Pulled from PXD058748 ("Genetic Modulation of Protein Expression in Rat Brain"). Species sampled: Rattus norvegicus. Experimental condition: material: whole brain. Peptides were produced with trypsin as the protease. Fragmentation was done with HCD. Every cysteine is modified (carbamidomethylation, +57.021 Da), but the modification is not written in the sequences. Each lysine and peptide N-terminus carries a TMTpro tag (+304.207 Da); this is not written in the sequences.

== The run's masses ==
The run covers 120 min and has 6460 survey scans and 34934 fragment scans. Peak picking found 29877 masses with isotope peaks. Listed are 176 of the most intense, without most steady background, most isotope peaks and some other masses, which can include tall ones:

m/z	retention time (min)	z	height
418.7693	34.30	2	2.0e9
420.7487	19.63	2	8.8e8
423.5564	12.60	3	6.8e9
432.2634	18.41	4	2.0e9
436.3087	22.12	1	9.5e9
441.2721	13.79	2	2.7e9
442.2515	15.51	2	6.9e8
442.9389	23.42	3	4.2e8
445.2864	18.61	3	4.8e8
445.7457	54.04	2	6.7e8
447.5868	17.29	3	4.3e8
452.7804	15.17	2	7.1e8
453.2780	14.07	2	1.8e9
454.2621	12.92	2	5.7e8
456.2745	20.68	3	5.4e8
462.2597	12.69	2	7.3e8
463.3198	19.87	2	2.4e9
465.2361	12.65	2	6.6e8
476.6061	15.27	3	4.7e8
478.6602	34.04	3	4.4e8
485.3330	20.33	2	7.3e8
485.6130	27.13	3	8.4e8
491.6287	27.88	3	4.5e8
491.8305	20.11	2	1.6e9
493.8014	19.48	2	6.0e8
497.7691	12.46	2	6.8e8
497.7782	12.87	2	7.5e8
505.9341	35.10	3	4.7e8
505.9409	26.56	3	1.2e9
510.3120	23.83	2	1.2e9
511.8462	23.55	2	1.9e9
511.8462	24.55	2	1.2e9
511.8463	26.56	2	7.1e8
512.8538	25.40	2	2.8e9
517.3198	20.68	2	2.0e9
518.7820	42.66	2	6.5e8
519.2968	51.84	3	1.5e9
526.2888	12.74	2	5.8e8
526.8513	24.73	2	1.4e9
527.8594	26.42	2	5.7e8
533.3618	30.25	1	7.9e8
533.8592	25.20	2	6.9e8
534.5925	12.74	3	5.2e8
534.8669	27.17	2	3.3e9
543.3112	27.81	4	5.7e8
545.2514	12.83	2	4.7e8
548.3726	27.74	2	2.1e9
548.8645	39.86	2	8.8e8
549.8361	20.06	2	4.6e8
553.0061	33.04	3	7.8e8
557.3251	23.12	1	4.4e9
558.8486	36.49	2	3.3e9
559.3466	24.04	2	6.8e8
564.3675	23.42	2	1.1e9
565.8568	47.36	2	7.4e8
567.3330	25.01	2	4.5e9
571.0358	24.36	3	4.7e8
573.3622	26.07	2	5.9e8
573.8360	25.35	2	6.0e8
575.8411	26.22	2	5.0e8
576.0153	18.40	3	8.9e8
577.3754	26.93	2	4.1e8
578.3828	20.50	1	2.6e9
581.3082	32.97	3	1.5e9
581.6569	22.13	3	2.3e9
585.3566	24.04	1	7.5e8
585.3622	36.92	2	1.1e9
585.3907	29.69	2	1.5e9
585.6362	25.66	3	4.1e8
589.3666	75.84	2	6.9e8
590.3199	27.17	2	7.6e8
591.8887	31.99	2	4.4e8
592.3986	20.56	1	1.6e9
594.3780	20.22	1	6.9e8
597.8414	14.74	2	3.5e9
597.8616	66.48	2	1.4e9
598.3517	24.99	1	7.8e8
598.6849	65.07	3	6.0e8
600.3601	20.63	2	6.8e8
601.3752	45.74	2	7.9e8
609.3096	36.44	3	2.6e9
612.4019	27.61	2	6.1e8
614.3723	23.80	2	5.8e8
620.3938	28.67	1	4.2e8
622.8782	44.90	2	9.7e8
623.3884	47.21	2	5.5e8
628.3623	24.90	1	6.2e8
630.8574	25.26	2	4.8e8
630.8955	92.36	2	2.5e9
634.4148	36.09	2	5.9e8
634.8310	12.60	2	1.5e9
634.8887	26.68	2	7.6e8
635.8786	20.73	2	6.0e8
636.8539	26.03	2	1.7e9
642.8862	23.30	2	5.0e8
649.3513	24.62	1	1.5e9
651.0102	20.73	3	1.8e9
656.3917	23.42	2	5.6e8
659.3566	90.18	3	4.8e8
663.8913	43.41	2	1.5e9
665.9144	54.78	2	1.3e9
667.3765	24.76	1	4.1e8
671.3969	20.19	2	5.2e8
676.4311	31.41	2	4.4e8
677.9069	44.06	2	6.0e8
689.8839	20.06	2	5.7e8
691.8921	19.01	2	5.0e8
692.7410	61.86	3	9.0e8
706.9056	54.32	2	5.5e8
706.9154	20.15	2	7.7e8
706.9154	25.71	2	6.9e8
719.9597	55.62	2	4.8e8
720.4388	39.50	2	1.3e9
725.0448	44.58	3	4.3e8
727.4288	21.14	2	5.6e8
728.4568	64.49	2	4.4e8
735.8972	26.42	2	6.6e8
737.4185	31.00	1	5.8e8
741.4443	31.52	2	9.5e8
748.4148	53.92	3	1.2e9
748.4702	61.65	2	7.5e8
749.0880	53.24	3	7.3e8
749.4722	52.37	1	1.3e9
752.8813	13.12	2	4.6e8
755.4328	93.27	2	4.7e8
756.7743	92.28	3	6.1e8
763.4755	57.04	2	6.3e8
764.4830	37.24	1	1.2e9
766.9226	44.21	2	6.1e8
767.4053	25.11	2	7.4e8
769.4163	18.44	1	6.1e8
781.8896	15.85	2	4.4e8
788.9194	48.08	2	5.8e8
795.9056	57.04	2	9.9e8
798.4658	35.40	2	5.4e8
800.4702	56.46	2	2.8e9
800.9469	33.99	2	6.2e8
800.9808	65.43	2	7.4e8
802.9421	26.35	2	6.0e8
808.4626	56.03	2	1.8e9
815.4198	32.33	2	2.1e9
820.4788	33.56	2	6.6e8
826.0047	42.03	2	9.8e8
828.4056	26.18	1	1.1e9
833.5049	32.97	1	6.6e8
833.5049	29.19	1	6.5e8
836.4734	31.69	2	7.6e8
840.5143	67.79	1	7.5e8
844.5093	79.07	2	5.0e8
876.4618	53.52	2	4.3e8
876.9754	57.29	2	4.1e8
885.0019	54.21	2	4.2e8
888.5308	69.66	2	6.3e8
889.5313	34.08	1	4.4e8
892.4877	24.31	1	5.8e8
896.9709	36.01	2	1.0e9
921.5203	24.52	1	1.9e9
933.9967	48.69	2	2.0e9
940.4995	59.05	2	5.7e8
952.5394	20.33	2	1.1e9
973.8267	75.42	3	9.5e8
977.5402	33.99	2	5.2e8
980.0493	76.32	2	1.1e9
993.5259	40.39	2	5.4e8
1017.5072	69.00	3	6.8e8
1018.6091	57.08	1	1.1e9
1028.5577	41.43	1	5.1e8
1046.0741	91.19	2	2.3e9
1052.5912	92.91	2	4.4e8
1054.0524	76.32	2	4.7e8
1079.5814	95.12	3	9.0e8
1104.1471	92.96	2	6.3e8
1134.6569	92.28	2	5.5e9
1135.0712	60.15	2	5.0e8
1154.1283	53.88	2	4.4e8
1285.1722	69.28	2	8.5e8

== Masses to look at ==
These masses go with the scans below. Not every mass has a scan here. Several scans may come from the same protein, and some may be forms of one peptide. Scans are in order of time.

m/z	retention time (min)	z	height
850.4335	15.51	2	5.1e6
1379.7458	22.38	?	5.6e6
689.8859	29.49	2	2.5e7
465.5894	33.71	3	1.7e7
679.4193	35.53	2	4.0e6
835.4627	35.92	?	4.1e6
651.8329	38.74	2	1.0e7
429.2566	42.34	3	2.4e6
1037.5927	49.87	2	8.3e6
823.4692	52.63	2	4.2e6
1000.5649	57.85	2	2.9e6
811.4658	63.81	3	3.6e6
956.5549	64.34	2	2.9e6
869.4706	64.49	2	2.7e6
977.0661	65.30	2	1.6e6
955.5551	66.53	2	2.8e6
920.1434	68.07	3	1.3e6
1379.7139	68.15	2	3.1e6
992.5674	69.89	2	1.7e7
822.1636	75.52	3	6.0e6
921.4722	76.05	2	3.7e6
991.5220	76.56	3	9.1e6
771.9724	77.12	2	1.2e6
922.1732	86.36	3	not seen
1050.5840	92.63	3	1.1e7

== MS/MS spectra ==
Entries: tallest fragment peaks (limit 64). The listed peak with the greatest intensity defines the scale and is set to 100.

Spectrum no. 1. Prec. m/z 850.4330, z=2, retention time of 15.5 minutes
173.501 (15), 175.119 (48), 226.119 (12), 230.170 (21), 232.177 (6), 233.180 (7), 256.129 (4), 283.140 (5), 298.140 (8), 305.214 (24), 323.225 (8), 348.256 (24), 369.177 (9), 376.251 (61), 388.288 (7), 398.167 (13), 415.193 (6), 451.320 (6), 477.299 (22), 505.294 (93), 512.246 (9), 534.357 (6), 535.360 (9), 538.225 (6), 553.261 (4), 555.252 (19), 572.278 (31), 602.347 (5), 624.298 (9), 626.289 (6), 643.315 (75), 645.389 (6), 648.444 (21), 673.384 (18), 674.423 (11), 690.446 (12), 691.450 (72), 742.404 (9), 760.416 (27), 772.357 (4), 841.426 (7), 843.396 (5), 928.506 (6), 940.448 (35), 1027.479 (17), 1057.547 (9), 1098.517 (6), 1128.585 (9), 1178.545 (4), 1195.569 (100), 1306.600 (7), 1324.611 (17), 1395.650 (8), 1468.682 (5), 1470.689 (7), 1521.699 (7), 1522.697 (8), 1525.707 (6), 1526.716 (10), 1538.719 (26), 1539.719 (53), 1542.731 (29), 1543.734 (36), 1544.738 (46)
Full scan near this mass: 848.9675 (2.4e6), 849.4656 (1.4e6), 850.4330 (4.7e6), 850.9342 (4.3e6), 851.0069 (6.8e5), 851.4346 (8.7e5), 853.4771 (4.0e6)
Call: AEPASPAEAPQGDR
How sure: 0.99
From: Myb-binding protein 1A (Mybbp1a, O35821)
Assignments:
- 175.119: y1
- 572.278: y5
- 643.315: y6
- 772.357: y7
- 843.396: y8
- 940.448: y9
- 1027.479: y10
- 1098.517: y11
- 1195.569: y12
- 1324.611: y13
- 376.251: b1
- 505.294: b2
- 602.347: b3
- 673.384: b4
- 760.416: b5
- 928.506: b7
- 1057.547: b8
- 1128.585: b9
- 555.252: y5-NH3
- 626.289: y6-NH3
- 1178.545: y12-NH3
- 1306.600: y13-H2O
- 742.404: b5-H2O
- 348.256: a1
- 477.299: a2
- 645.389: a4
- 841.426: prec-H2O++
- 226.119: int. PQ
- 256.129: int. PAS
- 283.140: int. PQG
- 298.140: int. EPA
- 369.177: int. PAEA
- 398.167: int. PQGD
- 553.261: int. PASPAE
- 305.214: whole tag

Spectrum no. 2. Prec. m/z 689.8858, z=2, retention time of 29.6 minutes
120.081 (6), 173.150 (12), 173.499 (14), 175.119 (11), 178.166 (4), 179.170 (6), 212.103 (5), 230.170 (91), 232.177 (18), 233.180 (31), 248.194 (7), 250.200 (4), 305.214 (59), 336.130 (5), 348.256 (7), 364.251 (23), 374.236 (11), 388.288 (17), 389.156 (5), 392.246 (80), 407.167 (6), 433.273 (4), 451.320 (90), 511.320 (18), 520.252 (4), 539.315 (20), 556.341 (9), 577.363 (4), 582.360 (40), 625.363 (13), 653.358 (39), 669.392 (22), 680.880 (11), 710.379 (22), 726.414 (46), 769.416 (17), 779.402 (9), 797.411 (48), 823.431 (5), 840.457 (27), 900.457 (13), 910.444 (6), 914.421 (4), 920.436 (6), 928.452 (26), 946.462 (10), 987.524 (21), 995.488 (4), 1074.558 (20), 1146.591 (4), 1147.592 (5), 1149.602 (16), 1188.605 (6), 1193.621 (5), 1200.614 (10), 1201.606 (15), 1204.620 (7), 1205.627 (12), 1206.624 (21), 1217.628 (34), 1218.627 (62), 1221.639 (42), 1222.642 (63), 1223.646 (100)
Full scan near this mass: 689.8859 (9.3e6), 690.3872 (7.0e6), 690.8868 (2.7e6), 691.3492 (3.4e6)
Call: SFNGSMK
How sure: 0.99
From: Ribosyldihydronicotinamide dehydrogenase [quinone] (Nqo2, Q6AY80)
Assignments:
- 451.320: y1
- 582.360: y2
- 669.392: y3
- 726.414: y4
- 840.457: y5
- 987.524: y6
- 392.246: b1
- 539.315: b2
- 653.358: b3
- 710.379: b4
- 797.411: b5
- 928.452: b6
- 823.431: y5-NH3
- 779.402: b5-H2O
- 910.444: b6-H2O
- 364.251: a1
- 511.320: a2
- 625.363: a3
- 769.416: a5
- 900.457: a6
- 680.880: prec-H2O++
- 120.081: imm(F)
- 305.214: whole tag

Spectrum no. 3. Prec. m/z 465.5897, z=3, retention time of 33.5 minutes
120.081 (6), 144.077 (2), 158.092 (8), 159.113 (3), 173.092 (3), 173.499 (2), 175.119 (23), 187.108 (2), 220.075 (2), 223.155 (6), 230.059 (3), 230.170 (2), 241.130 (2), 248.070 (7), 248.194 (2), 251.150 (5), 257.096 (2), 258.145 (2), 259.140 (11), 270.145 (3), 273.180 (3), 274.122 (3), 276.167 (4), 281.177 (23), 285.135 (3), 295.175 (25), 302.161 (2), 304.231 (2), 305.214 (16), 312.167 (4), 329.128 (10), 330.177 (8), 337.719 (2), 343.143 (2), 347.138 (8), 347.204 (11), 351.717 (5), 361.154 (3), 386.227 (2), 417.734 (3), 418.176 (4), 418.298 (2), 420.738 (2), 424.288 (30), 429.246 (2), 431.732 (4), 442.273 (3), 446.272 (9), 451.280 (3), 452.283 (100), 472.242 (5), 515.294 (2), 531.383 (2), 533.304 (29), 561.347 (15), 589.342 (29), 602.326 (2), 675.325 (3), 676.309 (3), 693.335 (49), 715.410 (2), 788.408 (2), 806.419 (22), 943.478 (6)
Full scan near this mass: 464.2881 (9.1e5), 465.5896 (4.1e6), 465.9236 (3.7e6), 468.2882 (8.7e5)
Call: FHLCSVATR
How sure: 0.99
From: AP-2 complex subunit alpha (Ap2a1, A0A8I6A4J2)
Assignments:
- 175.119: y1
- 276.167: y2
- 347.204: y3
- 446.272: y4
- 533.304: y5
- 693.335: y6
- 806.419: y7
- 943.478: y8
- 472.242: y8++
- 452.283: b1
- 589.342: b2
- 295.175: b2++
- 351.717: b3++
- 431.732: b4++
- 158.092: y1-NH3
- 259.140: y2-NH3
- 330.177: y3-NH3
- 429.246: y4-NH3
- 515.294: y5-H2O
- 675.325: y6-H2O
- 676.309: y6-NH3
- 788.408: y7-H2O
- 424.288: a1
- 561.347: a2
- 159.113: int. SV-CO
- 173.092: int. AT
- 187.108: int. SV
- 220.075: int. CS-CO
- 223.155: int. HL-CO
- 230.059: int. CS-H2O
- 248.070: int. CS
- 251.150: int. HL
- 258.145: int. SVA
- 274.122: int. LC
- 329.128: int. CSV-H2O
- 343.143: int. LCS-H2O
- 347.138: int. CSV
- 361.154: int. LCS
- 418.176: int. CSVA
- 120.081: imm(F)
- 305.214: whole tag

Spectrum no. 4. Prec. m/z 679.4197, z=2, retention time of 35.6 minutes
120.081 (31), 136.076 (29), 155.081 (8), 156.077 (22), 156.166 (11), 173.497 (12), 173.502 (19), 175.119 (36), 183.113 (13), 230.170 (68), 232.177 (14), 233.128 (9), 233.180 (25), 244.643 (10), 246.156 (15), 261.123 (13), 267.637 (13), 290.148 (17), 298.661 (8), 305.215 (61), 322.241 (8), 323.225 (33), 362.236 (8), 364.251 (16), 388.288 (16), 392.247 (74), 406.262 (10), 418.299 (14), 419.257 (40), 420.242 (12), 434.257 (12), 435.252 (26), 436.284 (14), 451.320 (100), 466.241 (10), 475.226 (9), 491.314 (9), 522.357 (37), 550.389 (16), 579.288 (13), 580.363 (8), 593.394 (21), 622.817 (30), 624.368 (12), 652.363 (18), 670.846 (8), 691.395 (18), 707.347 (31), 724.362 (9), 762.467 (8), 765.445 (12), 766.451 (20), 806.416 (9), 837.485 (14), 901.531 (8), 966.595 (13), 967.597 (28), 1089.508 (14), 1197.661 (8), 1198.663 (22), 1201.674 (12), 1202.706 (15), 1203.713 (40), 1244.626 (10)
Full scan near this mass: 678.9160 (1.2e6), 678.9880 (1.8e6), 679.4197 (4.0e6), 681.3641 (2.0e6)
Call: SM[+15.9949]LLAAK
How sure: 0.55
From: Transcription factor AP-2 epsilon (Tfap2e, D3ZJ69), if the peptide is right
Assignments:
- 451.320: y1
- 522.357: y2
- 593.394: y3
- 966.595: y6
- 392.247: b1
- 652.363: b3
- 765.445: b4
- 364.251: a1
- 624.368: a3
- 305.215: whole tag

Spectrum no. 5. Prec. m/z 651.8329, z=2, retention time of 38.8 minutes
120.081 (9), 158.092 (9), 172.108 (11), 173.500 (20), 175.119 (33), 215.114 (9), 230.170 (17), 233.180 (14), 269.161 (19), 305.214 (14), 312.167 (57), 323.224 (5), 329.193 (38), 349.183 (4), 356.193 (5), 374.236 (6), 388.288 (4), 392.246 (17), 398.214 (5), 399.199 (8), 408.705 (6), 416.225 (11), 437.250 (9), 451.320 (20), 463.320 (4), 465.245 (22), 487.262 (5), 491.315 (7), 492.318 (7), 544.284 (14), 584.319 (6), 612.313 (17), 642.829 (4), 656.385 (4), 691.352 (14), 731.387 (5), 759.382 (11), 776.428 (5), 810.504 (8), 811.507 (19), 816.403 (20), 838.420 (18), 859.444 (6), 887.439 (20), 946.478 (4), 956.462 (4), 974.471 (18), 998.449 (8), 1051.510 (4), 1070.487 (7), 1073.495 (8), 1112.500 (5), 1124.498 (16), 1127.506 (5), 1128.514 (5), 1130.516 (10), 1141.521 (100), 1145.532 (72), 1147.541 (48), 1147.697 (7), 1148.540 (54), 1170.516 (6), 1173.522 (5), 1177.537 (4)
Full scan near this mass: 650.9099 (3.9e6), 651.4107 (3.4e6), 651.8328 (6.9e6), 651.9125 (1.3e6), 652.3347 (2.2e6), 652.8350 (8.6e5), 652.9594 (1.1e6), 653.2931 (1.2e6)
Call: CFFGASPGR
How sure: 0.99
From: Protein kinase C gamma type (Prkcg, P63319)
Assignments:
- 175.119: y1
- 329.193: y3
- 416.225: y4
- 487.262: y5
- 544.284: y6
- 691.352: y7
- 838.420: y8
- 465.245: b1
- 612.313: b2
- 759.382: b3
- 816.403: b4
- 887.439: b5
- 974.471: b6
- 158.092: y1-NH3
- 215.114: y2-NH3
- 312.167: y3-NH3
- 398.214: y4-H2O
- 399.199: y4-NH3
- 956.462: b6-H2O
- 437.250: a1
- 584.319: a2
- 731.387: a3
- 859.444: a5
- 946.478: a6
- 642.829: prec-H2O++
- 120.081: imm(F)
- 305.214: whole tag

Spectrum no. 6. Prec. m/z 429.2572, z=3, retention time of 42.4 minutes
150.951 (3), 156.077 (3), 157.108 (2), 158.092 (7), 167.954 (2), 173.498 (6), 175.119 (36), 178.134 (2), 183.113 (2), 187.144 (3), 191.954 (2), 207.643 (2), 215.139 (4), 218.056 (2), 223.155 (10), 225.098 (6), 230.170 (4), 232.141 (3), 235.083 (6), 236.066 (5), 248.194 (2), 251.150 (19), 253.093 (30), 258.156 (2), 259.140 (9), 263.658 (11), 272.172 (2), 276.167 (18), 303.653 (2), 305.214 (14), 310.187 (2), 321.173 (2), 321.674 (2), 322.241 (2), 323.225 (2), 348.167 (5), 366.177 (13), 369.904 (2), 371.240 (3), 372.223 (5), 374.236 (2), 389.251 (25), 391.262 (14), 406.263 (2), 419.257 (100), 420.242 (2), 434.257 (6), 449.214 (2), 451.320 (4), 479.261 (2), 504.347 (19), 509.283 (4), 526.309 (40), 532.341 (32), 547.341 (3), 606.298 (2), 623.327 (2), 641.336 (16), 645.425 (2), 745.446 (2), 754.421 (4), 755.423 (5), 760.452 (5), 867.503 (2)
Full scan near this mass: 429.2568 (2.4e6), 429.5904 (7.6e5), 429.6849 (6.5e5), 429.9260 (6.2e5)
Call: NLLDHLTR
How sure: 0.99
From: Integrator complex subunit 6 (Ints6, A0A8I6AP01)
Assignments:
- 175.119: y1
- 276.167: y2
- 389.251: y3
- 526.309: y4
- 263.658: y4++
- 641.336: y5
- 321.173: y5++
- 754.421: y6
- 867.503: y7
- 434.257: y7++
- 419.257: b1
- 532.341: b2
- 645.425: b3
- 760.452: b4
- 157.108: y1-H2O
- 158.092: y1-NH3
- 258.156: y2-H2O
- 259.140: y2-NH3
- 371.240: y3-H2O
- 372.223: y3-NH3
- 509.283: y4-NH3
- 623.327: y5-H2O
- 391.262: a1
- 504.347: a2
- 187.144: int. LT-CO
- 215.139: int. LT
- 223.155: int. HL-CO
- 225.098: int. DH-CO
- 251.150: int. HL
- 253.093: int. DH
- 366.177: int. LDH
- 479.261: int. LLDH
- 305.214: whole tag

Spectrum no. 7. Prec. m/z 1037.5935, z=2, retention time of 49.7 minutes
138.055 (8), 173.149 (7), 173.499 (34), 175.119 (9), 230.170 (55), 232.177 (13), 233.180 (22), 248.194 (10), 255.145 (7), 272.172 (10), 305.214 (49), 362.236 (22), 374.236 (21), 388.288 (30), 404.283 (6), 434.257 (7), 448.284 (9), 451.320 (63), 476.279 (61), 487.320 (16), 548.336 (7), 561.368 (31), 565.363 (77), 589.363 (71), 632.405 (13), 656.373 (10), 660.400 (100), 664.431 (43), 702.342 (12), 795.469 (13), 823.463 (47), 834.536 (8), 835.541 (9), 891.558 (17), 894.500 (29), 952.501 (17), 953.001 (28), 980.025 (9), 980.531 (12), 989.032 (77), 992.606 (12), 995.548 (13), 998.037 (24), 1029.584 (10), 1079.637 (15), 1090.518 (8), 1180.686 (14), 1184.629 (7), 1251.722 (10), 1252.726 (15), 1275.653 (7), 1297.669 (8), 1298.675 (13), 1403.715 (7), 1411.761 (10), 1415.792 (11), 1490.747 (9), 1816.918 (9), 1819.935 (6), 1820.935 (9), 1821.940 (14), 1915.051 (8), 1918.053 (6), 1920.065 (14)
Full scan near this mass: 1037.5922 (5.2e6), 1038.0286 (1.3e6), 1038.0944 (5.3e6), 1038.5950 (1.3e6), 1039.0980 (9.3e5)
Call: GNLAYATSTGGIVNK
How sure: 0.99
From: Isoaspartyl peptidase/L-asparaginase (Asrgl1, Q8VI04)
Assignments:
- 451.320: y1
- 565.363: y2
- 664.431: y3
- 834.536: y5
- 891.558: y6
- 992.606: y7
- 1079.637: y8
- 1180.686: y9
- 1251.722: y10
- 362.236: b1
- 476.279: b2
- 589.363: b3
- 660.400: b4
- 823.463: b5
- 894.500: b6
- 995.548: b7
- 1297.669: b11
- 548.336: y2-NH3
- 448.284: a2
- 561.368: a3
- 632.405: a4
- 795.469: a5
- 305.214: whole tag
- 835.541: y5 M+1
- 1252.726: y10 M+1
- 1298.675: b11 M+1

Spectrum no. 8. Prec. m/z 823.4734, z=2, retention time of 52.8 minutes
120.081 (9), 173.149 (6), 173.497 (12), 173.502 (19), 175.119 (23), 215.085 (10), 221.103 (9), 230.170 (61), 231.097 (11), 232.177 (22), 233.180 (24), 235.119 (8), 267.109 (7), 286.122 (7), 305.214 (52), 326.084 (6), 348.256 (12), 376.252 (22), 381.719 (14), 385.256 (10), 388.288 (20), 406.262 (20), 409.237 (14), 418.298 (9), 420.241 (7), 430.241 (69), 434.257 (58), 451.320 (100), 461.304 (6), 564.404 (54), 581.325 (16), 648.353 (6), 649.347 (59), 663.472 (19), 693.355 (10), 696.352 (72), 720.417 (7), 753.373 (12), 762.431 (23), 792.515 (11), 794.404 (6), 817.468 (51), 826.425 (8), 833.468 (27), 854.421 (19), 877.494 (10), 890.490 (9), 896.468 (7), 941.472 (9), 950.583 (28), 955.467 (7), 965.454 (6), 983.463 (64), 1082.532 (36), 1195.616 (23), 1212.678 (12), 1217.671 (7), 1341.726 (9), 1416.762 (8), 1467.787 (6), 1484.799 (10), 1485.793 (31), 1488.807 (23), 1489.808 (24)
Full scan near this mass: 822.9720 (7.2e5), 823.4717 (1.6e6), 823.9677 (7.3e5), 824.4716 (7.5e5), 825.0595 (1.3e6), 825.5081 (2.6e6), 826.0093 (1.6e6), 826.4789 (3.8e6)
Call: EFDGTEVLK
How sure: 0.90
From: Intraflagellar transport protein 81 homolog (Ift81, P83829)
Assignments:
- 451.320: y1
- 564.404: y2
- 663.472: y3
- 792.515: y4
- 950.583: y6
- 1212.678: y8
- 434.257: b1
- 581.325: b2
- 696.352: b3
- 753.373: b4
- 854.421: b5
- 983.463: b6
- 1082.532: b7
- 1195.616: b8
- 965.454: b6-H2O
- 406.262: a1
- 826.425: a5
- 955.467: a6
- 231.097: int. TE
- 120.081: imm(F)
- 305.214: whole tag

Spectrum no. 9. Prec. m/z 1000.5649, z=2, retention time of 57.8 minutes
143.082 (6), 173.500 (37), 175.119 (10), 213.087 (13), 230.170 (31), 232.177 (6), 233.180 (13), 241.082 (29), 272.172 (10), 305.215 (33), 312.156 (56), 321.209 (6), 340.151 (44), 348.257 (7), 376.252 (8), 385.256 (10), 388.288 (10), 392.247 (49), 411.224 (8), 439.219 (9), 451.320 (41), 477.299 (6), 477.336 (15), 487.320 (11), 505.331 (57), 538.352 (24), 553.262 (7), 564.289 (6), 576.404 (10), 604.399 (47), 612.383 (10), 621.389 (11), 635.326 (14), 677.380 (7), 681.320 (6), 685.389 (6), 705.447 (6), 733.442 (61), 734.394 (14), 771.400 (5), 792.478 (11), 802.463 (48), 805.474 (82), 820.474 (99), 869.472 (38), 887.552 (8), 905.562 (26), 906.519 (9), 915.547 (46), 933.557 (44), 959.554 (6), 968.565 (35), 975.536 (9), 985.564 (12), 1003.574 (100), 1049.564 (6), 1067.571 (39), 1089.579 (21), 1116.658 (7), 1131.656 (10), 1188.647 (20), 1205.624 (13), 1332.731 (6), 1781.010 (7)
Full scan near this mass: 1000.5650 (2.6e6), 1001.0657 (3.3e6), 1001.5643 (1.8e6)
Call: SLVESIPTPSM[+15.9949]SK
How sure: 0.99
From: inorganic diphosphatase (Ppa2, D4A830)
Assignments:
- 451.320: y1
- 538.352: y2
- 685.389: y3
- 869.472: y5
- 1067.571: y7
- 392.247: b1
- 505.331: b2
- 604.399: b3
- 733.442: b4
- 820.474: b5
- 933.557: b6
- 1131.656: b8
- 621.389: y3-CH4SO
- 805.474: y5-CH4SO
- 906.519: y6-CH4SO
- 1003.574: y7-CH4SO
- 1049.564: y7-H2O
- 1116.658: y8-CH4SO
- 1332.731: y10-CH4SO
- 487.320: b2-H2O
- 802.463: b5-H2O
- 915.547: b6-H2O
- 477.336: a2
- 576.404: a3
- 705.447: a4
- 792.478: a5
- 905.562: a6
- 968.565: prec-CH4SO++
- 305.215: whole tag

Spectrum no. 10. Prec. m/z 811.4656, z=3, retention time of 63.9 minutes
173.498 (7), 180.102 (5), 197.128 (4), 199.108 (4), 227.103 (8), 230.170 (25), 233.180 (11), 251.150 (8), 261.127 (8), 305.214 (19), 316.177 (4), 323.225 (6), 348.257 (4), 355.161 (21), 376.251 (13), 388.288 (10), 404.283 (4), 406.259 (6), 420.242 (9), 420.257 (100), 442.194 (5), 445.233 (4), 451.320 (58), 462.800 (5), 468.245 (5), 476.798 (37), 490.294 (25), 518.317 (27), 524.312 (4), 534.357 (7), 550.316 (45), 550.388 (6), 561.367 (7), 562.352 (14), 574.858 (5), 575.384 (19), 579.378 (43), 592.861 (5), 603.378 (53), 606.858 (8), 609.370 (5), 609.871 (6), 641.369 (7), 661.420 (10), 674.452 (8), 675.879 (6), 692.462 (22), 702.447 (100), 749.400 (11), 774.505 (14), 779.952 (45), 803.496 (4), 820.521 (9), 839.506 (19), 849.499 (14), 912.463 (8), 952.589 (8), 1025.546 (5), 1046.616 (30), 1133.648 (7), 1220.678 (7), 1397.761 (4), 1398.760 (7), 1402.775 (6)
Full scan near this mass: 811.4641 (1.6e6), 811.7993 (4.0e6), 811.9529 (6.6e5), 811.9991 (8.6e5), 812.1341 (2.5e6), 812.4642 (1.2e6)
Call: ANIVHLM[+15.9949]LSSPEQIQK
How sure: 0.99
From: Exportin-2 (Cse1l, A0ABK0L107)
Assignments:
- 451.320: y1
- 579.378: y2
- 692.462: y3
- 820.521: y4
- 1046.616: y6
- 1133.648: y7
- 1220.678: y8
- 376.251: b1
- 490.294: b2
- 603.378: b3
- 702.447: b4
- 839.506: b5
- 420.257: b5++
- 952.589: b6
- 476.798: b6++
- 550.316: b7++
- 606.858: b8++
- 561.367: y2-H2O
- 562.352: y2-NH3
- 674.452: y3-H2O
- 803.496: y4-NH3
- 641.369: b9-H2O++
- 348.257: a1
- 575.384: a3
- 199.108: int. PE-CO
- 227.103: int. PE
- 251.150: int. HL
- 261.127: int. LM[+15.9949]
- 355.161: int. PEQ
- 442.194: int. SPEQ
- 468.245: int. PEQI
- 305.214: whole tag

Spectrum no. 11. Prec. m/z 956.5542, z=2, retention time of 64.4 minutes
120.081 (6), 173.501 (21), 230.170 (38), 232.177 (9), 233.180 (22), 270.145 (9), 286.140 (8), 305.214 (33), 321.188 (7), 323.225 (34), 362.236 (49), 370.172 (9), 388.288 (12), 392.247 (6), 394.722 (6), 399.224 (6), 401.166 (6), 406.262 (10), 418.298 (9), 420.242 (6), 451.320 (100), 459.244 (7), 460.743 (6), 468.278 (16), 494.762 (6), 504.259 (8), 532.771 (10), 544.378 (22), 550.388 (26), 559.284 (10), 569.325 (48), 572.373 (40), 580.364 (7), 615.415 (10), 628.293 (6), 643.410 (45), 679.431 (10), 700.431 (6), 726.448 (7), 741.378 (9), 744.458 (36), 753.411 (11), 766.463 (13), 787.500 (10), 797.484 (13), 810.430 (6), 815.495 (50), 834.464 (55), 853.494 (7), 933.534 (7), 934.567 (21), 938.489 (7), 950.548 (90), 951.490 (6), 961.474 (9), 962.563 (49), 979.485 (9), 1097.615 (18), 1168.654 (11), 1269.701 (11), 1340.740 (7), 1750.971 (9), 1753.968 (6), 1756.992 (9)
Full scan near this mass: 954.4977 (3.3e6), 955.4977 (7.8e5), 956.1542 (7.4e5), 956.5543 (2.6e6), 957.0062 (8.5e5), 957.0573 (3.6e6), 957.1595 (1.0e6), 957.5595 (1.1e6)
Call: GPLATAFPSSEVK
How sure: 0.99
From: Centromere/kinetochore protein zw10 homolog (Zw10, Q4V8C2)
Assignments:
- 451.320: y1
- 550.388: y2
- 679.431: y3
- 766.463: y4
- 853.494: y5
- 950.548: y6
- 1097.615: y7
- 1168.654: y8
- 1269.701: y9
- 1340.740: y10
- 362.236: b1
- 572.373: b3
- 643.410: b4
- 744.458: b5
- 815.495: b6
- 962.563: b7
- 726.448: b5-H2O
- 797.484: b6-H2O
- 544.378: a3
- 615.415: a4
- 787.500: a6
- 934.567: a7
- 401.166: int. PSSE
- 120.081: imm(F)
- 305.214: whole tag

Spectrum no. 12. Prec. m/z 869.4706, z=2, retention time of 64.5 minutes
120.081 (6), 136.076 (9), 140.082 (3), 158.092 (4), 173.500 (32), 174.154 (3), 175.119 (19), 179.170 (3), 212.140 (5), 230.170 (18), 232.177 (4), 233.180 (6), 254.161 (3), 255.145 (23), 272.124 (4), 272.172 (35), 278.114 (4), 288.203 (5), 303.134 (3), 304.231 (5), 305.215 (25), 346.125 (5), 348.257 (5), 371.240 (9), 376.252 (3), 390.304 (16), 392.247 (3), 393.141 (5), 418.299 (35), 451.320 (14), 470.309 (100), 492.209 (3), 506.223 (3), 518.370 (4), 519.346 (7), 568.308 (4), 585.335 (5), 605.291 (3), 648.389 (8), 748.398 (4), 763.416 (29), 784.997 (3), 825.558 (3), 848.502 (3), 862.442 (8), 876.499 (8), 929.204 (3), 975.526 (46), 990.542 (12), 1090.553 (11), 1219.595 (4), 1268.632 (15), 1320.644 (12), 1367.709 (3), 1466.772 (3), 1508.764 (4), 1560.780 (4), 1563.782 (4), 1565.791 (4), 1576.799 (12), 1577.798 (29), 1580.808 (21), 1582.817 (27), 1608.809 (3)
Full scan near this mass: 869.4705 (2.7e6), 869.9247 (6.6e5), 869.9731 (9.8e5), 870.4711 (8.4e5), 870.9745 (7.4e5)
Call: LTEDLNYDVVPR
How sure: 0.99
From: Paraneoplastic antigen Ma-like N-terminal domain-containing protein (Pnma8c, A0ABK0LFP6)
Assignments:
- 175.119: y1
- 272.172: y2
- 371.240: y3
- 470.309: y4
- 585.335: y5
- 748.398: y6
- 862.442: y7
- 975.526: y8
- 1090.553: y9
- 1219.595: y10
- 1320.644: y11
- 418.299: b1
- 519.346: b2
- 648.389: b3
- 763.416: b4
- 876.499: b5
- 990.542: b6
- 1268.632: b8
- 1367.709: b9
- 1466.772: b10
- 158.092: y1-NH3
- 254.161: y2-H2O
- 255.145: y2-NH3
- 568.308: y5-NH3
- 390.304: a1
- 848.502: a5
- 278.114: int. NY
- 346.125: int. TED
- 393.141: int. NYD
- 492.209: int. NYDV
- 506.223: int. DLNY
- 136.076: imm(Y)
- 305.215: whole tag

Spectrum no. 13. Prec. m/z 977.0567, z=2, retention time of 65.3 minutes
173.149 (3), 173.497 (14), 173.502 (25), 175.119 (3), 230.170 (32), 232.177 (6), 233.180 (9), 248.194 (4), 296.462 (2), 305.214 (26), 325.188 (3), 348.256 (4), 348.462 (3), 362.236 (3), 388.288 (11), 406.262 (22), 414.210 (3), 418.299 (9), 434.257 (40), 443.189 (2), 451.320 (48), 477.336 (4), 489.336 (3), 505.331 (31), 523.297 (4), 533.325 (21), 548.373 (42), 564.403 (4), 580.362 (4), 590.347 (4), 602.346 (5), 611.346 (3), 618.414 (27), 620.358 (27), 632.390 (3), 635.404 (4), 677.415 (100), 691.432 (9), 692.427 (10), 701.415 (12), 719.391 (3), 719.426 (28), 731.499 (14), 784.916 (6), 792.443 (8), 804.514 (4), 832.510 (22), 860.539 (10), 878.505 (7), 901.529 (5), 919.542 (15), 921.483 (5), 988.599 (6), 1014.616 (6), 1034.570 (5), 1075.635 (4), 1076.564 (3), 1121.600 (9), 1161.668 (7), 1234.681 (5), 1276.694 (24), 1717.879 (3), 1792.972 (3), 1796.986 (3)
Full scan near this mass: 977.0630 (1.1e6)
Call: EVSVISLEDPEK
How sure: 0.99
From: Paraneoplastic antigen Ma-like N-terminal domain-containing protein (Pnma8c, A0ABK0LFP6)
Assignments:
- 451.320: y1
- 580.362: y2
- 677.415: y3
- 792.443: y4
- 921.483: y5
- 1034.570: y6
- 1121.600: y7
- 1234.681: y8
- 434.257: b1
- 533.325: b2
- 620.358: b3
- 719.426: b4
- 832.510: b5
- 919.542: b6
- 1161.668: b8
- 1276.694: b9
- 602.346: b3-H2O
- 701.415: b4-H2O
- 901.529: b6-H2O
- 1014.616: b7-H2O
- 406.262: a1
- 505.331: a2
- 691.432: a4
- 804.514: a5
- 305.214: whole tag
Probably mixed in: TVIIEQSWGSPK (2+, m/z 977.07): y2 548.373, b3 618.414, y3 635.404, y4 692.427, b4 731.499, b5 860.539, y5 878.505, b6 988.599, b7 1075.635

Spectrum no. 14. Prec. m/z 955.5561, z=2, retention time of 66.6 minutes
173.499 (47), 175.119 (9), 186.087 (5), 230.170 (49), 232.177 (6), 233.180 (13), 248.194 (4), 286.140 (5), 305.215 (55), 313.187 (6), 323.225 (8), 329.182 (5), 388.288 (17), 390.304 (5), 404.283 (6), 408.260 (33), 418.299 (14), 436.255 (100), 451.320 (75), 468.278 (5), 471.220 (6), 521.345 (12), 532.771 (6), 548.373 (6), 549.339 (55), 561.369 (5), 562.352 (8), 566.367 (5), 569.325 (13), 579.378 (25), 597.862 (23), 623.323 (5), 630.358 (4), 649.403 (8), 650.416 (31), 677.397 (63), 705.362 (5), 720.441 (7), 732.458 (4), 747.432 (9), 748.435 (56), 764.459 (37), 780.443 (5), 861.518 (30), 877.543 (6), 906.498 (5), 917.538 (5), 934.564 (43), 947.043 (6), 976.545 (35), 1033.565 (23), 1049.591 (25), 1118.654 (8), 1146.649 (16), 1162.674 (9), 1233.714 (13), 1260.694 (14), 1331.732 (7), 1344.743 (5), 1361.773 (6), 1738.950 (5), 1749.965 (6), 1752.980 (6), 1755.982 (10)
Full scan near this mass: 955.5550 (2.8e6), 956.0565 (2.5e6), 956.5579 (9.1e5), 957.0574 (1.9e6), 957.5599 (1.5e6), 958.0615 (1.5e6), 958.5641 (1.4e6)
Call: MIQAIDGINAQK
How sure: 0.99
From: Adenylate cyclase type 2 (Adcy2, P26769)
Assignments:
- 451.320: y1
- 579.378: y2
- 650.416: y3
- 764.459: y4
- 877.543: y5
- 934.564: y6
- 1049.591: y7
- 1162.674: y8
- 1233.714: y9
- 1361.773: y10
- 436.255: b1
- 549.339: b2
- 677.397: b3
- 748.435: b4
- 861.518: b5
- 976.545: b6
- 1033.565: b7
- 1146.649: b8
- 1260.694: b9
- 1331.732: b10
- 561.369: y2-H2O
- 562.352: y2-NH3
- 747.432: y4-NH3
- 917.538: y6-NH3
- 1344.743: y10-NH3
- 408.260: a1
- 521.345: a2
- 649.403: a3
- 720.441: a4
- 1118.654: a8
- 947.043: prec-NH3++
- 186.087: int. NA
- 286.140: int. IDG
- 313.187: int. IQA
- 305.215: whole tag

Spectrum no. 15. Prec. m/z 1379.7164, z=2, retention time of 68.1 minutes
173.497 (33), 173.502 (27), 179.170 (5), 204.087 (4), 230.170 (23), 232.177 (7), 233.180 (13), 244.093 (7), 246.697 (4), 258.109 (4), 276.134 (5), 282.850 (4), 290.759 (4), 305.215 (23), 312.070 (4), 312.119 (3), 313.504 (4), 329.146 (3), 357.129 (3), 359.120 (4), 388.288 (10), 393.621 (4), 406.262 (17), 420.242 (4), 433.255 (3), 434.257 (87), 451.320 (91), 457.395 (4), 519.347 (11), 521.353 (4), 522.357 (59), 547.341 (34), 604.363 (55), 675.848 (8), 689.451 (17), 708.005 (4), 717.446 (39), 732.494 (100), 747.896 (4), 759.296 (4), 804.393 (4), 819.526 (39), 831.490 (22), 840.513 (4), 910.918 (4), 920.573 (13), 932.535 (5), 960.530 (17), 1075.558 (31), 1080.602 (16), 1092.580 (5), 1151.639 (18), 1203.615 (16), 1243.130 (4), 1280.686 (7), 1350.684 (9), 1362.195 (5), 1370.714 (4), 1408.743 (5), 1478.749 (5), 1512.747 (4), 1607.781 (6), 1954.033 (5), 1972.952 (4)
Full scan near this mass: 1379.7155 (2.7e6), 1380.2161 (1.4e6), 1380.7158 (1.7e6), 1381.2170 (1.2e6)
Call: EIGINEDQFQEACTSPLAK
How sure: 0.99
From: Cilia- and flagella-associated protein 36 (Cfap36, Q4V8E4)
Assignments:
- 451.320: y1
- 522.357: y2
- 732.494: y4
- 819.526: y5
- 920.573: y6
- 1080.602: y7
- 1151.639: y8
- 1280.686: y9
- 1408.743: y10
- 434.257: b1
- 547.341: b2
- 604.363: b3
- 717.446: b4
- 831.490: b5
- 960.530: b6
- 1075.558: b7
- 1203.615: b8
- 1350.684: b9
- 1478.749: b10
- 1607.781: b11
- 406.262: a1
- 519.347: a2
- 689.451: a4
- 932.535: a6
- 1370.714: prec-H2O++
- 244.093: int. NE
- 258.109: int. QE
- 276.134: int. QF
- 329.146: int. QEA
- 359.120: int. NED
- 305.215: whole tag

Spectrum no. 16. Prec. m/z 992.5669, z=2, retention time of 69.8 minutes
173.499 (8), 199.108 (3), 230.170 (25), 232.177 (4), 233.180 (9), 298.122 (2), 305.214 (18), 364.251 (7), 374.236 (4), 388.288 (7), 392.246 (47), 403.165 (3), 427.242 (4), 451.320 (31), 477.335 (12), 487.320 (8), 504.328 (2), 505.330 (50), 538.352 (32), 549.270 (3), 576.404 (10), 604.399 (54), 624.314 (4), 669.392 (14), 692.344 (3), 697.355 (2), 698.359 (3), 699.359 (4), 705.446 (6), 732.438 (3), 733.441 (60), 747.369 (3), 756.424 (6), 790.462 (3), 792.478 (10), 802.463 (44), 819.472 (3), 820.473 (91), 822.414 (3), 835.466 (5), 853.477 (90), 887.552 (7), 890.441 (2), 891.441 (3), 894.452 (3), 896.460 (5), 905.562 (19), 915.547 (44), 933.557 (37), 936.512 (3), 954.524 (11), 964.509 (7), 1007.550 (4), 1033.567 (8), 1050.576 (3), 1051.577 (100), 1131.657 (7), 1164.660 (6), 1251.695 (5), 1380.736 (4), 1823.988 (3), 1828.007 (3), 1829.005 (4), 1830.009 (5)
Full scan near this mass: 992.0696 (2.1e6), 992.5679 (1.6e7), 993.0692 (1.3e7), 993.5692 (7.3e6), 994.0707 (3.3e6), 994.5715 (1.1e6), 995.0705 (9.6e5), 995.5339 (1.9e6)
Against scan 9, this peptide measures about 16.00 Da lighter. The peaks in common include that scan's b2, b3, b4, b5, b6, b8, y1 and y2. Shifted by that mass: that scan's y3 to 669.392, y5 to 853.477, y7 to 1051.577.
Call: SLVESIPTPSMSK
How sure: 0.99
From: inorganic diphosphatase (Ppa2, D4A830)
Assignments:
- 451.320: y1
- 538.352: y2
- 669.392: y3
- 756.424: y4
- 853.477: y5
- 954.524: y6
- 1051.577: y7
- 1164.660: y8
- 1251.695: y9
- 1380.736: y10
- 392.246: b1
- 505.330: b2
- 604.399: b3
- 733.441: b4
- 820.473: b5
- 933.557: b6
- 1131.657: b8
- 835.466: y5-H2O
- 936.512: y6-H2O
- 1033.567: y7-H2O
- 487.320: b2-H2O
- 802.463: b5-H2O
- 915.547: b6-H2O
- 364.251: a1
- 477.335: a2
- 576.404: a3
- 705.446: a4
- 792.478: a5
- 905.562: a6
- 199.108: int. PT
- 403.165: int. PSMS
- 305.214: whole tag

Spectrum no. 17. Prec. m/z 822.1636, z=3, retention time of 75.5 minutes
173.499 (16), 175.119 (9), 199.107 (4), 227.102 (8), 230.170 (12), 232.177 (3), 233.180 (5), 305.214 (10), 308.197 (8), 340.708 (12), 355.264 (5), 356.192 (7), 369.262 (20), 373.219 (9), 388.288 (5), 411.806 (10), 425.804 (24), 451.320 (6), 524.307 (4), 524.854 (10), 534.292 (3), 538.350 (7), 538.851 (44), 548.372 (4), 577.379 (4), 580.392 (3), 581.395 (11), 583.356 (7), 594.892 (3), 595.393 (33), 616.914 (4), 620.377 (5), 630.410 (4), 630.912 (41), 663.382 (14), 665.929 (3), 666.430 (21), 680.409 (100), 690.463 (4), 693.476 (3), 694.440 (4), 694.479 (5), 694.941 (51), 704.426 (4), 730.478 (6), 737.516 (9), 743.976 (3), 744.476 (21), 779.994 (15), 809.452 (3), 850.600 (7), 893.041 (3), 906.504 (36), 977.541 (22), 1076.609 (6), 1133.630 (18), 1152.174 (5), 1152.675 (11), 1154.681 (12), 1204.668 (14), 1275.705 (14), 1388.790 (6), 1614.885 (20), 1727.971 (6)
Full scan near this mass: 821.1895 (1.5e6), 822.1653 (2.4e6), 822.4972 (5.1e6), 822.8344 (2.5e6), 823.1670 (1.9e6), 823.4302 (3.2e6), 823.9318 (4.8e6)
Call: KLPELAAGVAPEPPLPTR
How sure: 0.99
From: Ras-interacting protein 1 (Rasip1, A0A8L2QHS0)
Assignments:
- 175.119: y1
- 373.219: y3
- 583.356: y5
- 680.409: y6
- 340.708: y6++
- 809.452: y7
- 906.504: y8
- 977.541: y9
- 1076.609: y10
- 1133.630: y11
- 1204.668: y12
- 1275.705: y13
- 1388.790: y14
- 1614.885: y16
- 1727.971: y17
- 737.516: b1
- 369.262: b1++
- 850.600: b2
- 425.804: b2++
- 538.851: b4++
- 595.393: b5++
- 630.912: b6++
- 666.430: b7++
- 694.941: b8++
- 744.476: b9++
- 779.994: b10++
- 893.041: b12++
- 356.192: y3-NH3
- 663.382: y6-NH3
- 199.107: int. PT
- 227.102: int. PE
- 308.197: int. PPL
- 534.292: int. PEPPL
- 305.214: whole tag

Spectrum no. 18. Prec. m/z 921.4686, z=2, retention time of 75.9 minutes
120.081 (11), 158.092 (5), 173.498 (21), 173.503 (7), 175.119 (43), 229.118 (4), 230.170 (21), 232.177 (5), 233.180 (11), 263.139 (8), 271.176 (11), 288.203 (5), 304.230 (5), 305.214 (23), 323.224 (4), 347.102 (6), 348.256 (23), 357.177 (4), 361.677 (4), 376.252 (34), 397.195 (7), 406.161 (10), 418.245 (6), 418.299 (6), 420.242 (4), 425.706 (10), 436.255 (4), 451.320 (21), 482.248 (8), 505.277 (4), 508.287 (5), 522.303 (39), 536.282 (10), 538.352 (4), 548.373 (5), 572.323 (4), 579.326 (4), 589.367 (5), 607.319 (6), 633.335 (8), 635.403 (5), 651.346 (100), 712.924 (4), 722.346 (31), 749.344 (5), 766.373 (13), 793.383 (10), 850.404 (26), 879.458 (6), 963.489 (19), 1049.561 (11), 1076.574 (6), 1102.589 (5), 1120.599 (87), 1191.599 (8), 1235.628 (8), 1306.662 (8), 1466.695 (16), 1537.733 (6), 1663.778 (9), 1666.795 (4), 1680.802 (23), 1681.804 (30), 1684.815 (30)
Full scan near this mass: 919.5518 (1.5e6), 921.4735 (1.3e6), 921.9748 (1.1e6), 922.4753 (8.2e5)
Call: ACADAGLLDESFLR
How sure: 0.99
From: Ubiquitin conjugation factor E4 (Ube4b, A0A8I6GAW9)
Assignments:
- 175.119: y1
- 288.203: y2
- 522.303: y4
- 651.346: y5
- 766.373: y6
- 879.458: y7
- 1049.561: y9
- 1120.599: y10
- 1235.628: y11
- 1306.662: y12
- 1466.695: y13
- 376.252: b1
- 536.282: b2
- 607.319: b3
- 722.346: b4
- 793.383: b5
- 850.404: b6
- 963.489: b7
- 1076.574: b8
- 1191.599: b9
- 158.092: y1-NH3
- 271.176: y2-NH3
- 418.245: y3-NH3
- 505.277: y4-NH3
- 633.335: y5-H2O
- 749.344: y6-NH3
- 1102.589: y10-H2O
- 348.256: a1
- 508.287: a2
- 579.326: a3
- 229.118: int. LD
- 347.102: int. CAD
- 357.177: int. DAGL
- 120.081: imm(F)
- 305.214: whole tag

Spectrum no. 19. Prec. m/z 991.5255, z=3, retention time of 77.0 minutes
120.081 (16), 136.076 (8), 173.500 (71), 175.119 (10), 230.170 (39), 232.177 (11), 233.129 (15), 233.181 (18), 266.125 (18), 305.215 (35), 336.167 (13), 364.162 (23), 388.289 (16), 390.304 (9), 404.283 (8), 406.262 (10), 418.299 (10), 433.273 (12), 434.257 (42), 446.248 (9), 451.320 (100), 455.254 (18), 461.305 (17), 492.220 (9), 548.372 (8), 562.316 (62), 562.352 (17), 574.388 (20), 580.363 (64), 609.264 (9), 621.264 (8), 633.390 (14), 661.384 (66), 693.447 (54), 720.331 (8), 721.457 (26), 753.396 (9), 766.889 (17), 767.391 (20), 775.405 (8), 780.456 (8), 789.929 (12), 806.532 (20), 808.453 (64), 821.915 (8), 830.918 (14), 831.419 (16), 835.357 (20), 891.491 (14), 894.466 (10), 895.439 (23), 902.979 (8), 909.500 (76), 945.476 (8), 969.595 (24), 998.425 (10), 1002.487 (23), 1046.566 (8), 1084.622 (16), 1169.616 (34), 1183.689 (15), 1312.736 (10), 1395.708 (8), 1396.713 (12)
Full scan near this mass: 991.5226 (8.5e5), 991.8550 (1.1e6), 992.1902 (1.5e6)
Call: EQVFTPYPEHQEVDYLIEK
How sure: 0.99
From: FAST kinase domain-containing protein 4 (Tbrg4, Q5M9G9)
Assignments:
- 451.320: y1
- 580.363: y2
- 693.447: y3
- 806.532: y4
- 969.595: y5
- 1084.622: y6
- 1183.689: y7
- 1312.736: y8
- 434.257: b1
- 562.316: b2
- 661.384: b3
- 808.453: b4
- 909.500: b5
- 1169.616: b7
- 1395.708: b9
- 766.889: b10++
- 830.918: b11++
- 895.439: b12++
- 1002.487: b14++
- 562.352: y2-H2O
- 891.491: b5-H2O
- 821.915: b11-H2O++
- 406.262: a1
- 633.390: a3
- 780.456: a4
- 266.125: int. HQ
- 364.162: int. PEH
- 492.220: int. PEHQ
- 621.264: int. PEHQE
- 720.331: int. PEHQEV
- 120.081: imm(F)
- 136.076: imm(Y)
- 305.215: whole tag
- 767.391: b10++ M+1
- 831.419: b11++ M+1
- 1396.713: b9 M+1

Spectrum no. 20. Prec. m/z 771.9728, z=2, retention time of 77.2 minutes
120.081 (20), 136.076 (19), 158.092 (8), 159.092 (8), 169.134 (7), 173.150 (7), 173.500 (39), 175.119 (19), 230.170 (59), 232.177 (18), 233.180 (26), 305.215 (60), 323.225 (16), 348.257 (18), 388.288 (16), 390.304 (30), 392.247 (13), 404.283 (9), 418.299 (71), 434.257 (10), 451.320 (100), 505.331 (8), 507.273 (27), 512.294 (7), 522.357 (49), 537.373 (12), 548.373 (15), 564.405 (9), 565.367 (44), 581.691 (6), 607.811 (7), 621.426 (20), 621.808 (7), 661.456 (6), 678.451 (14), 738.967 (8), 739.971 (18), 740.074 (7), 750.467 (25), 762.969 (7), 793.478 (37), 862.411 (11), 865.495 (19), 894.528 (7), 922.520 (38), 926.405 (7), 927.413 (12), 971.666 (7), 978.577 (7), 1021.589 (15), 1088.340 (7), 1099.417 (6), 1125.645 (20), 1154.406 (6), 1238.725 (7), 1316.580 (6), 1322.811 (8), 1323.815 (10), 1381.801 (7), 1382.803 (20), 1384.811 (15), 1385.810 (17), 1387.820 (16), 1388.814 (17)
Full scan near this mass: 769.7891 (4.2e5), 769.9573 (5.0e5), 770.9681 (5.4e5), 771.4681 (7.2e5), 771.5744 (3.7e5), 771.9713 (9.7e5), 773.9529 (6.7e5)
Call: LFLDEVAK
How sure: 0.99
From: E3 ubiquitin-protein ligase HERC2 (Herc2, A0A0G2JUC9)
Assignments:
- 451.320: y1
- 522.357: y2
- 621.426: y3
- 750.467: y4
- 865.495: y5
- 978.577: y6
- 1125.645: y7
- 418.299: b1
- 565.367: b2
- 678.451: b3
- 793.478: b4
- 922.520: b5
- 1021.589: b6
- 505.331: y2-NH3
- 390.304: a1
- 537.373: a2
- 894.528: a5
- 762.969: prec-H2O++
- 120.081: imm(F)
- 305.215: whole tag

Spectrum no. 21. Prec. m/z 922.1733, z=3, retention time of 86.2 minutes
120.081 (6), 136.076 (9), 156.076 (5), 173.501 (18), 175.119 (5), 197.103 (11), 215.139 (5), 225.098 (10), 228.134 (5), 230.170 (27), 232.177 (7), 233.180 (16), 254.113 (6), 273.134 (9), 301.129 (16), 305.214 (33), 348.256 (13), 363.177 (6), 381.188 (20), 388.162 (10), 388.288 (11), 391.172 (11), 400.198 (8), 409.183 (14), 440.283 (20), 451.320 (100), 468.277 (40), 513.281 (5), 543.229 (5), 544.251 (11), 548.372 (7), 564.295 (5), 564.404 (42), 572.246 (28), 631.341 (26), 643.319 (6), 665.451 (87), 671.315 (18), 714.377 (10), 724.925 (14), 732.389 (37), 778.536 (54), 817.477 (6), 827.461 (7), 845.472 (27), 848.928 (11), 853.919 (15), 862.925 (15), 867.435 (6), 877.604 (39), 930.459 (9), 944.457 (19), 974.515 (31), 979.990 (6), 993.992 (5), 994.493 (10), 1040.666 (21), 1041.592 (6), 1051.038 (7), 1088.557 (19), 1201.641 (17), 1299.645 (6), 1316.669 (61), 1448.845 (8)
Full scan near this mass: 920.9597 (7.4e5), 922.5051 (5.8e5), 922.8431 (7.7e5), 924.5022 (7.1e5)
Call: YYTIENLDPSSHYVITLK
How sure: 0.99
From: Neogenin (Neo1, P97603)
Assignments:
- 451.320: y1
- 564.404: y2
- 665.451: y3
- 778.536: y4
- 877.604: y5
- 1040.666: y6
- 1448.845: y10
- 724.925: y10++
- 468.277: b1
- 631.341: b2
- 732.389: b3
- 845.472: b4
- 974.515: b5
- 1088.557: b6
- 1201.641: b7
- 1316.669: b8
- 862.925: b12++
- 944.457: b13++
- 993.992: b14++
- 714.377: b3-H2O
- 827.461: b4-H2O
- 1299.645: b8-NH3
- 853.919: b12-H2O++
- 440.283: a1
- 817.477: a4
- 197.103: int. SH-CO
- 215.139: int. TI
- 225.098: int. SH
- 228.134: int. NL
- 273.134: int. HY-CO
- 301.129: int. HY
- 388.162: int. SHY
- 400.198: int. HYV
- 409.183: int. PSSH
- 513.281: int. HYVI
- 572.246: int. PSSHY
- 671.315: int. PSSHYV
- 136.076: imm(Y)
- 305.214: whole tag
- 994.493: b14++ M+1

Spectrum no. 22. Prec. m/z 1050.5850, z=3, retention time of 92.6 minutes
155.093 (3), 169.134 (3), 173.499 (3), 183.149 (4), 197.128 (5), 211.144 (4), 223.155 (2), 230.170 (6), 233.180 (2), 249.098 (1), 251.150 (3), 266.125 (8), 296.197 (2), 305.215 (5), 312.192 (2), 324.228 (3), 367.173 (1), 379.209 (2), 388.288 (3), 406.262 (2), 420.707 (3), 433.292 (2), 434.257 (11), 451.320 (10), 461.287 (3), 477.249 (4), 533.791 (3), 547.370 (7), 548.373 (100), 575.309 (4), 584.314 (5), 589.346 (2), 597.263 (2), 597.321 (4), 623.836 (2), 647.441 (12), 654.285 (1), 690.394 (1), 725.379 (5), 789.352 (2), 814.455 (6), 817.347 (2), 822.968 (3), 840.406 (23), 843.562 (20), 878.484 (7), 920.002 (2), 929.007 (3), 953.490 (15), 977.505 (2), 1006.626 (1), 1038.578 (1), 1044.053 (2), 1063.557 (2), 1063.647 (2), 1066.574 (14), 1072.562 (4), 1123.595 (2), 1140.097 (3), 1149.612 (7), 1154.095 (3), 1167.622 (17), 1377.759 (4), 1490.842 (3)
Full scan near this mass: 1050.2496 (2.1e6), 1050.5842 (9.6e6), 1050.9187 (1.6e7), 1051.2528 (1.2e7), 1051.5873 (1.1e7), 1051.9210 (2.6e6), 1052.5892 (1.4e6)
Call: EYQDLLTPLLHQTTEGYPVVPK
How sure: 0.99
From: Phosphorylase b kinase regulatory subunit (Phkb, Q5RKH5)
Assignments:
- 451.320: y1
- 548.373: y2
- 647.441: y3
- 324.228: y3++
- 843.562: y5
- 1006.626: y6
- 1063.647: y7
- 434.257: b1
- 597.321: b2
- 725.379: b3
- 840.406: b4
- 953.490: b5
- 1066.574: b6
- 1167.622: b7
- 1377.759: b9
- 1490.842: b10
- 814.455: b11++
- 878.484: b12++
- 929.007: b13++
- 1044.053: b15++
- 1072.562: b16++
- 1154.095: b17++
- 1149.612: b7-H2O
- 920.002: b13-H2O++
- 1063.557: b16-H2O++
- 406.262: a1
- 1038.578: a6
- 169.134: int. PV-CO
- 183.149: int. PL-CO
- 197.128: int. PV
- 211.144: int. PL
- 223.155: int. LH-CO
- 251.150: int. LH
- 266.125: int. HQ
- 296.197: int. PVV
- 312.192: int. LTP
- 367.173: int. HQT
- 379.209: int. LHQ
- 461.287: int. PLLH
- 589.346: int. PLLHQ
- 690.394: int. PLLHQT
- 305.215: whole tag

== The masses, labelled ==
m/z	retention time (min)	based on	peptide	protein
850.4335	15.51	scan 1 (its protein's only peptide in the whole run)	AEPASPAEAPQGDR	Mybbp1a (rests on one peptide)
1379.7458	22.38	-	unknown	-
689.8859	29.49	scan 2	SFNGSMK	Nqo2
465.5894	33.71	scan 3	FHLCSVATR	Ap2a1
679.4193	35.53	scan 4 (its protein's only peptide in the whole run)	SM[+15.9949]LLAAK (uncertain)	Tfap2e, if the peptide is right (rests on one peptide)
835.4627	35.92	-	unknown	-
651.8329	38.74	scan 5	CFFGASPGR	Prkcg
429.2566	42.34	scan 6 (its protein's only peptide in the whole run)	NLLDHLTR	Ints6 (rests on one peptide)
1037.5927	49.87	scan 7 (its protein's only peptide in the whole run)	GNLAYATSTGGIVNK	Asrgl1 (rests on one peptide)
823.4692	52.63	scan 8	EFDGTEVLK	Ift81
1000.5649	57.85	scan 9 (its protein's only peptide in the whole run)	SLVESIPTPSM[+15.9949]SK	Ppa2 (rests on one peptide)
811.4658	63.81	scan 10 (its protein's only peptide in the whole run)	ANIVHLM[+15.9949]LSSPEQIQK	Cse1l (rests on one peptide)
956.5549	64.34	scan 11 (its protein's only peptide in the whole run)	GPLATAFPSSEVK	Zw10 (rests on one peptide)
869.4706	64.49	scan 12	LTEDLNYDVVPR	Pnma8c
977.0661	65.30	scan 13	EVSVISLEDPEK	Pnma8c
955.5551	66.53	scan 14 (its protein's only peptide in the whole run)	MIQAIDGINAQK	Adcy2 (rests on one peptide)
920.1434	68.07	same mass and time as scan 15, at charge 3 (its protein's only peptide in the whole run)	EIGINEDQFQEACTSPLAK	Cfap36 (rests on one peptide)
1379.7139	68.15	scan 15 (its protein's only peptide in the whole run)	EIGINEDQFQEACTSPLAK	Cfap36 (rests on one peptide)
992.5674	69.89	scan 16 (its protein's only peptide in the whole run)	SLVESIPTPSMSK	Ppa2 (rests on one peptide)
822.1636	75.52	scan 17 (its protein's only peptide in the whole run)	KLPELAAGVAPEPPLPTR	Rasip1 (rests on one peptide)
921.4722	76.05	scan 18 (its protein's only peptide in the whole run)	ACADAGLLDESFLR	Ube4b (rests on one peptide)
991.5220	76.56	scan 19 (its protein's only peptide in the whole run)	EQVFTPYPEHQEVDYLIEK	Tbrg4 (rests on one peptide)
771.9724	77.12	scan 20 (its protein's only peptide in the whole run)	LFLDEVAK	Herc2 (rests on one peptide)
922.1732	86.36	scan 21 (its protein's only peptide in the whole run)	YYTIENLDPSSHYVITLK	Neo1 (rests on one peptide)
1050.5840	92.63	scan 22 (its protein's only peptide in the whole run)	EYQDLLTPLLHQTTEGYPVVPK	Phkb (rests on one peptide)

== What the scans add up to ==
- Scans 12 and 13: 2 peptides of Paraneoplastic antigen Ma-like N-terminal domain-containing protein (Pnma8c, A0ABK0LFP6). These scans cover residues 74-85 and 165-176 of its 211 residues.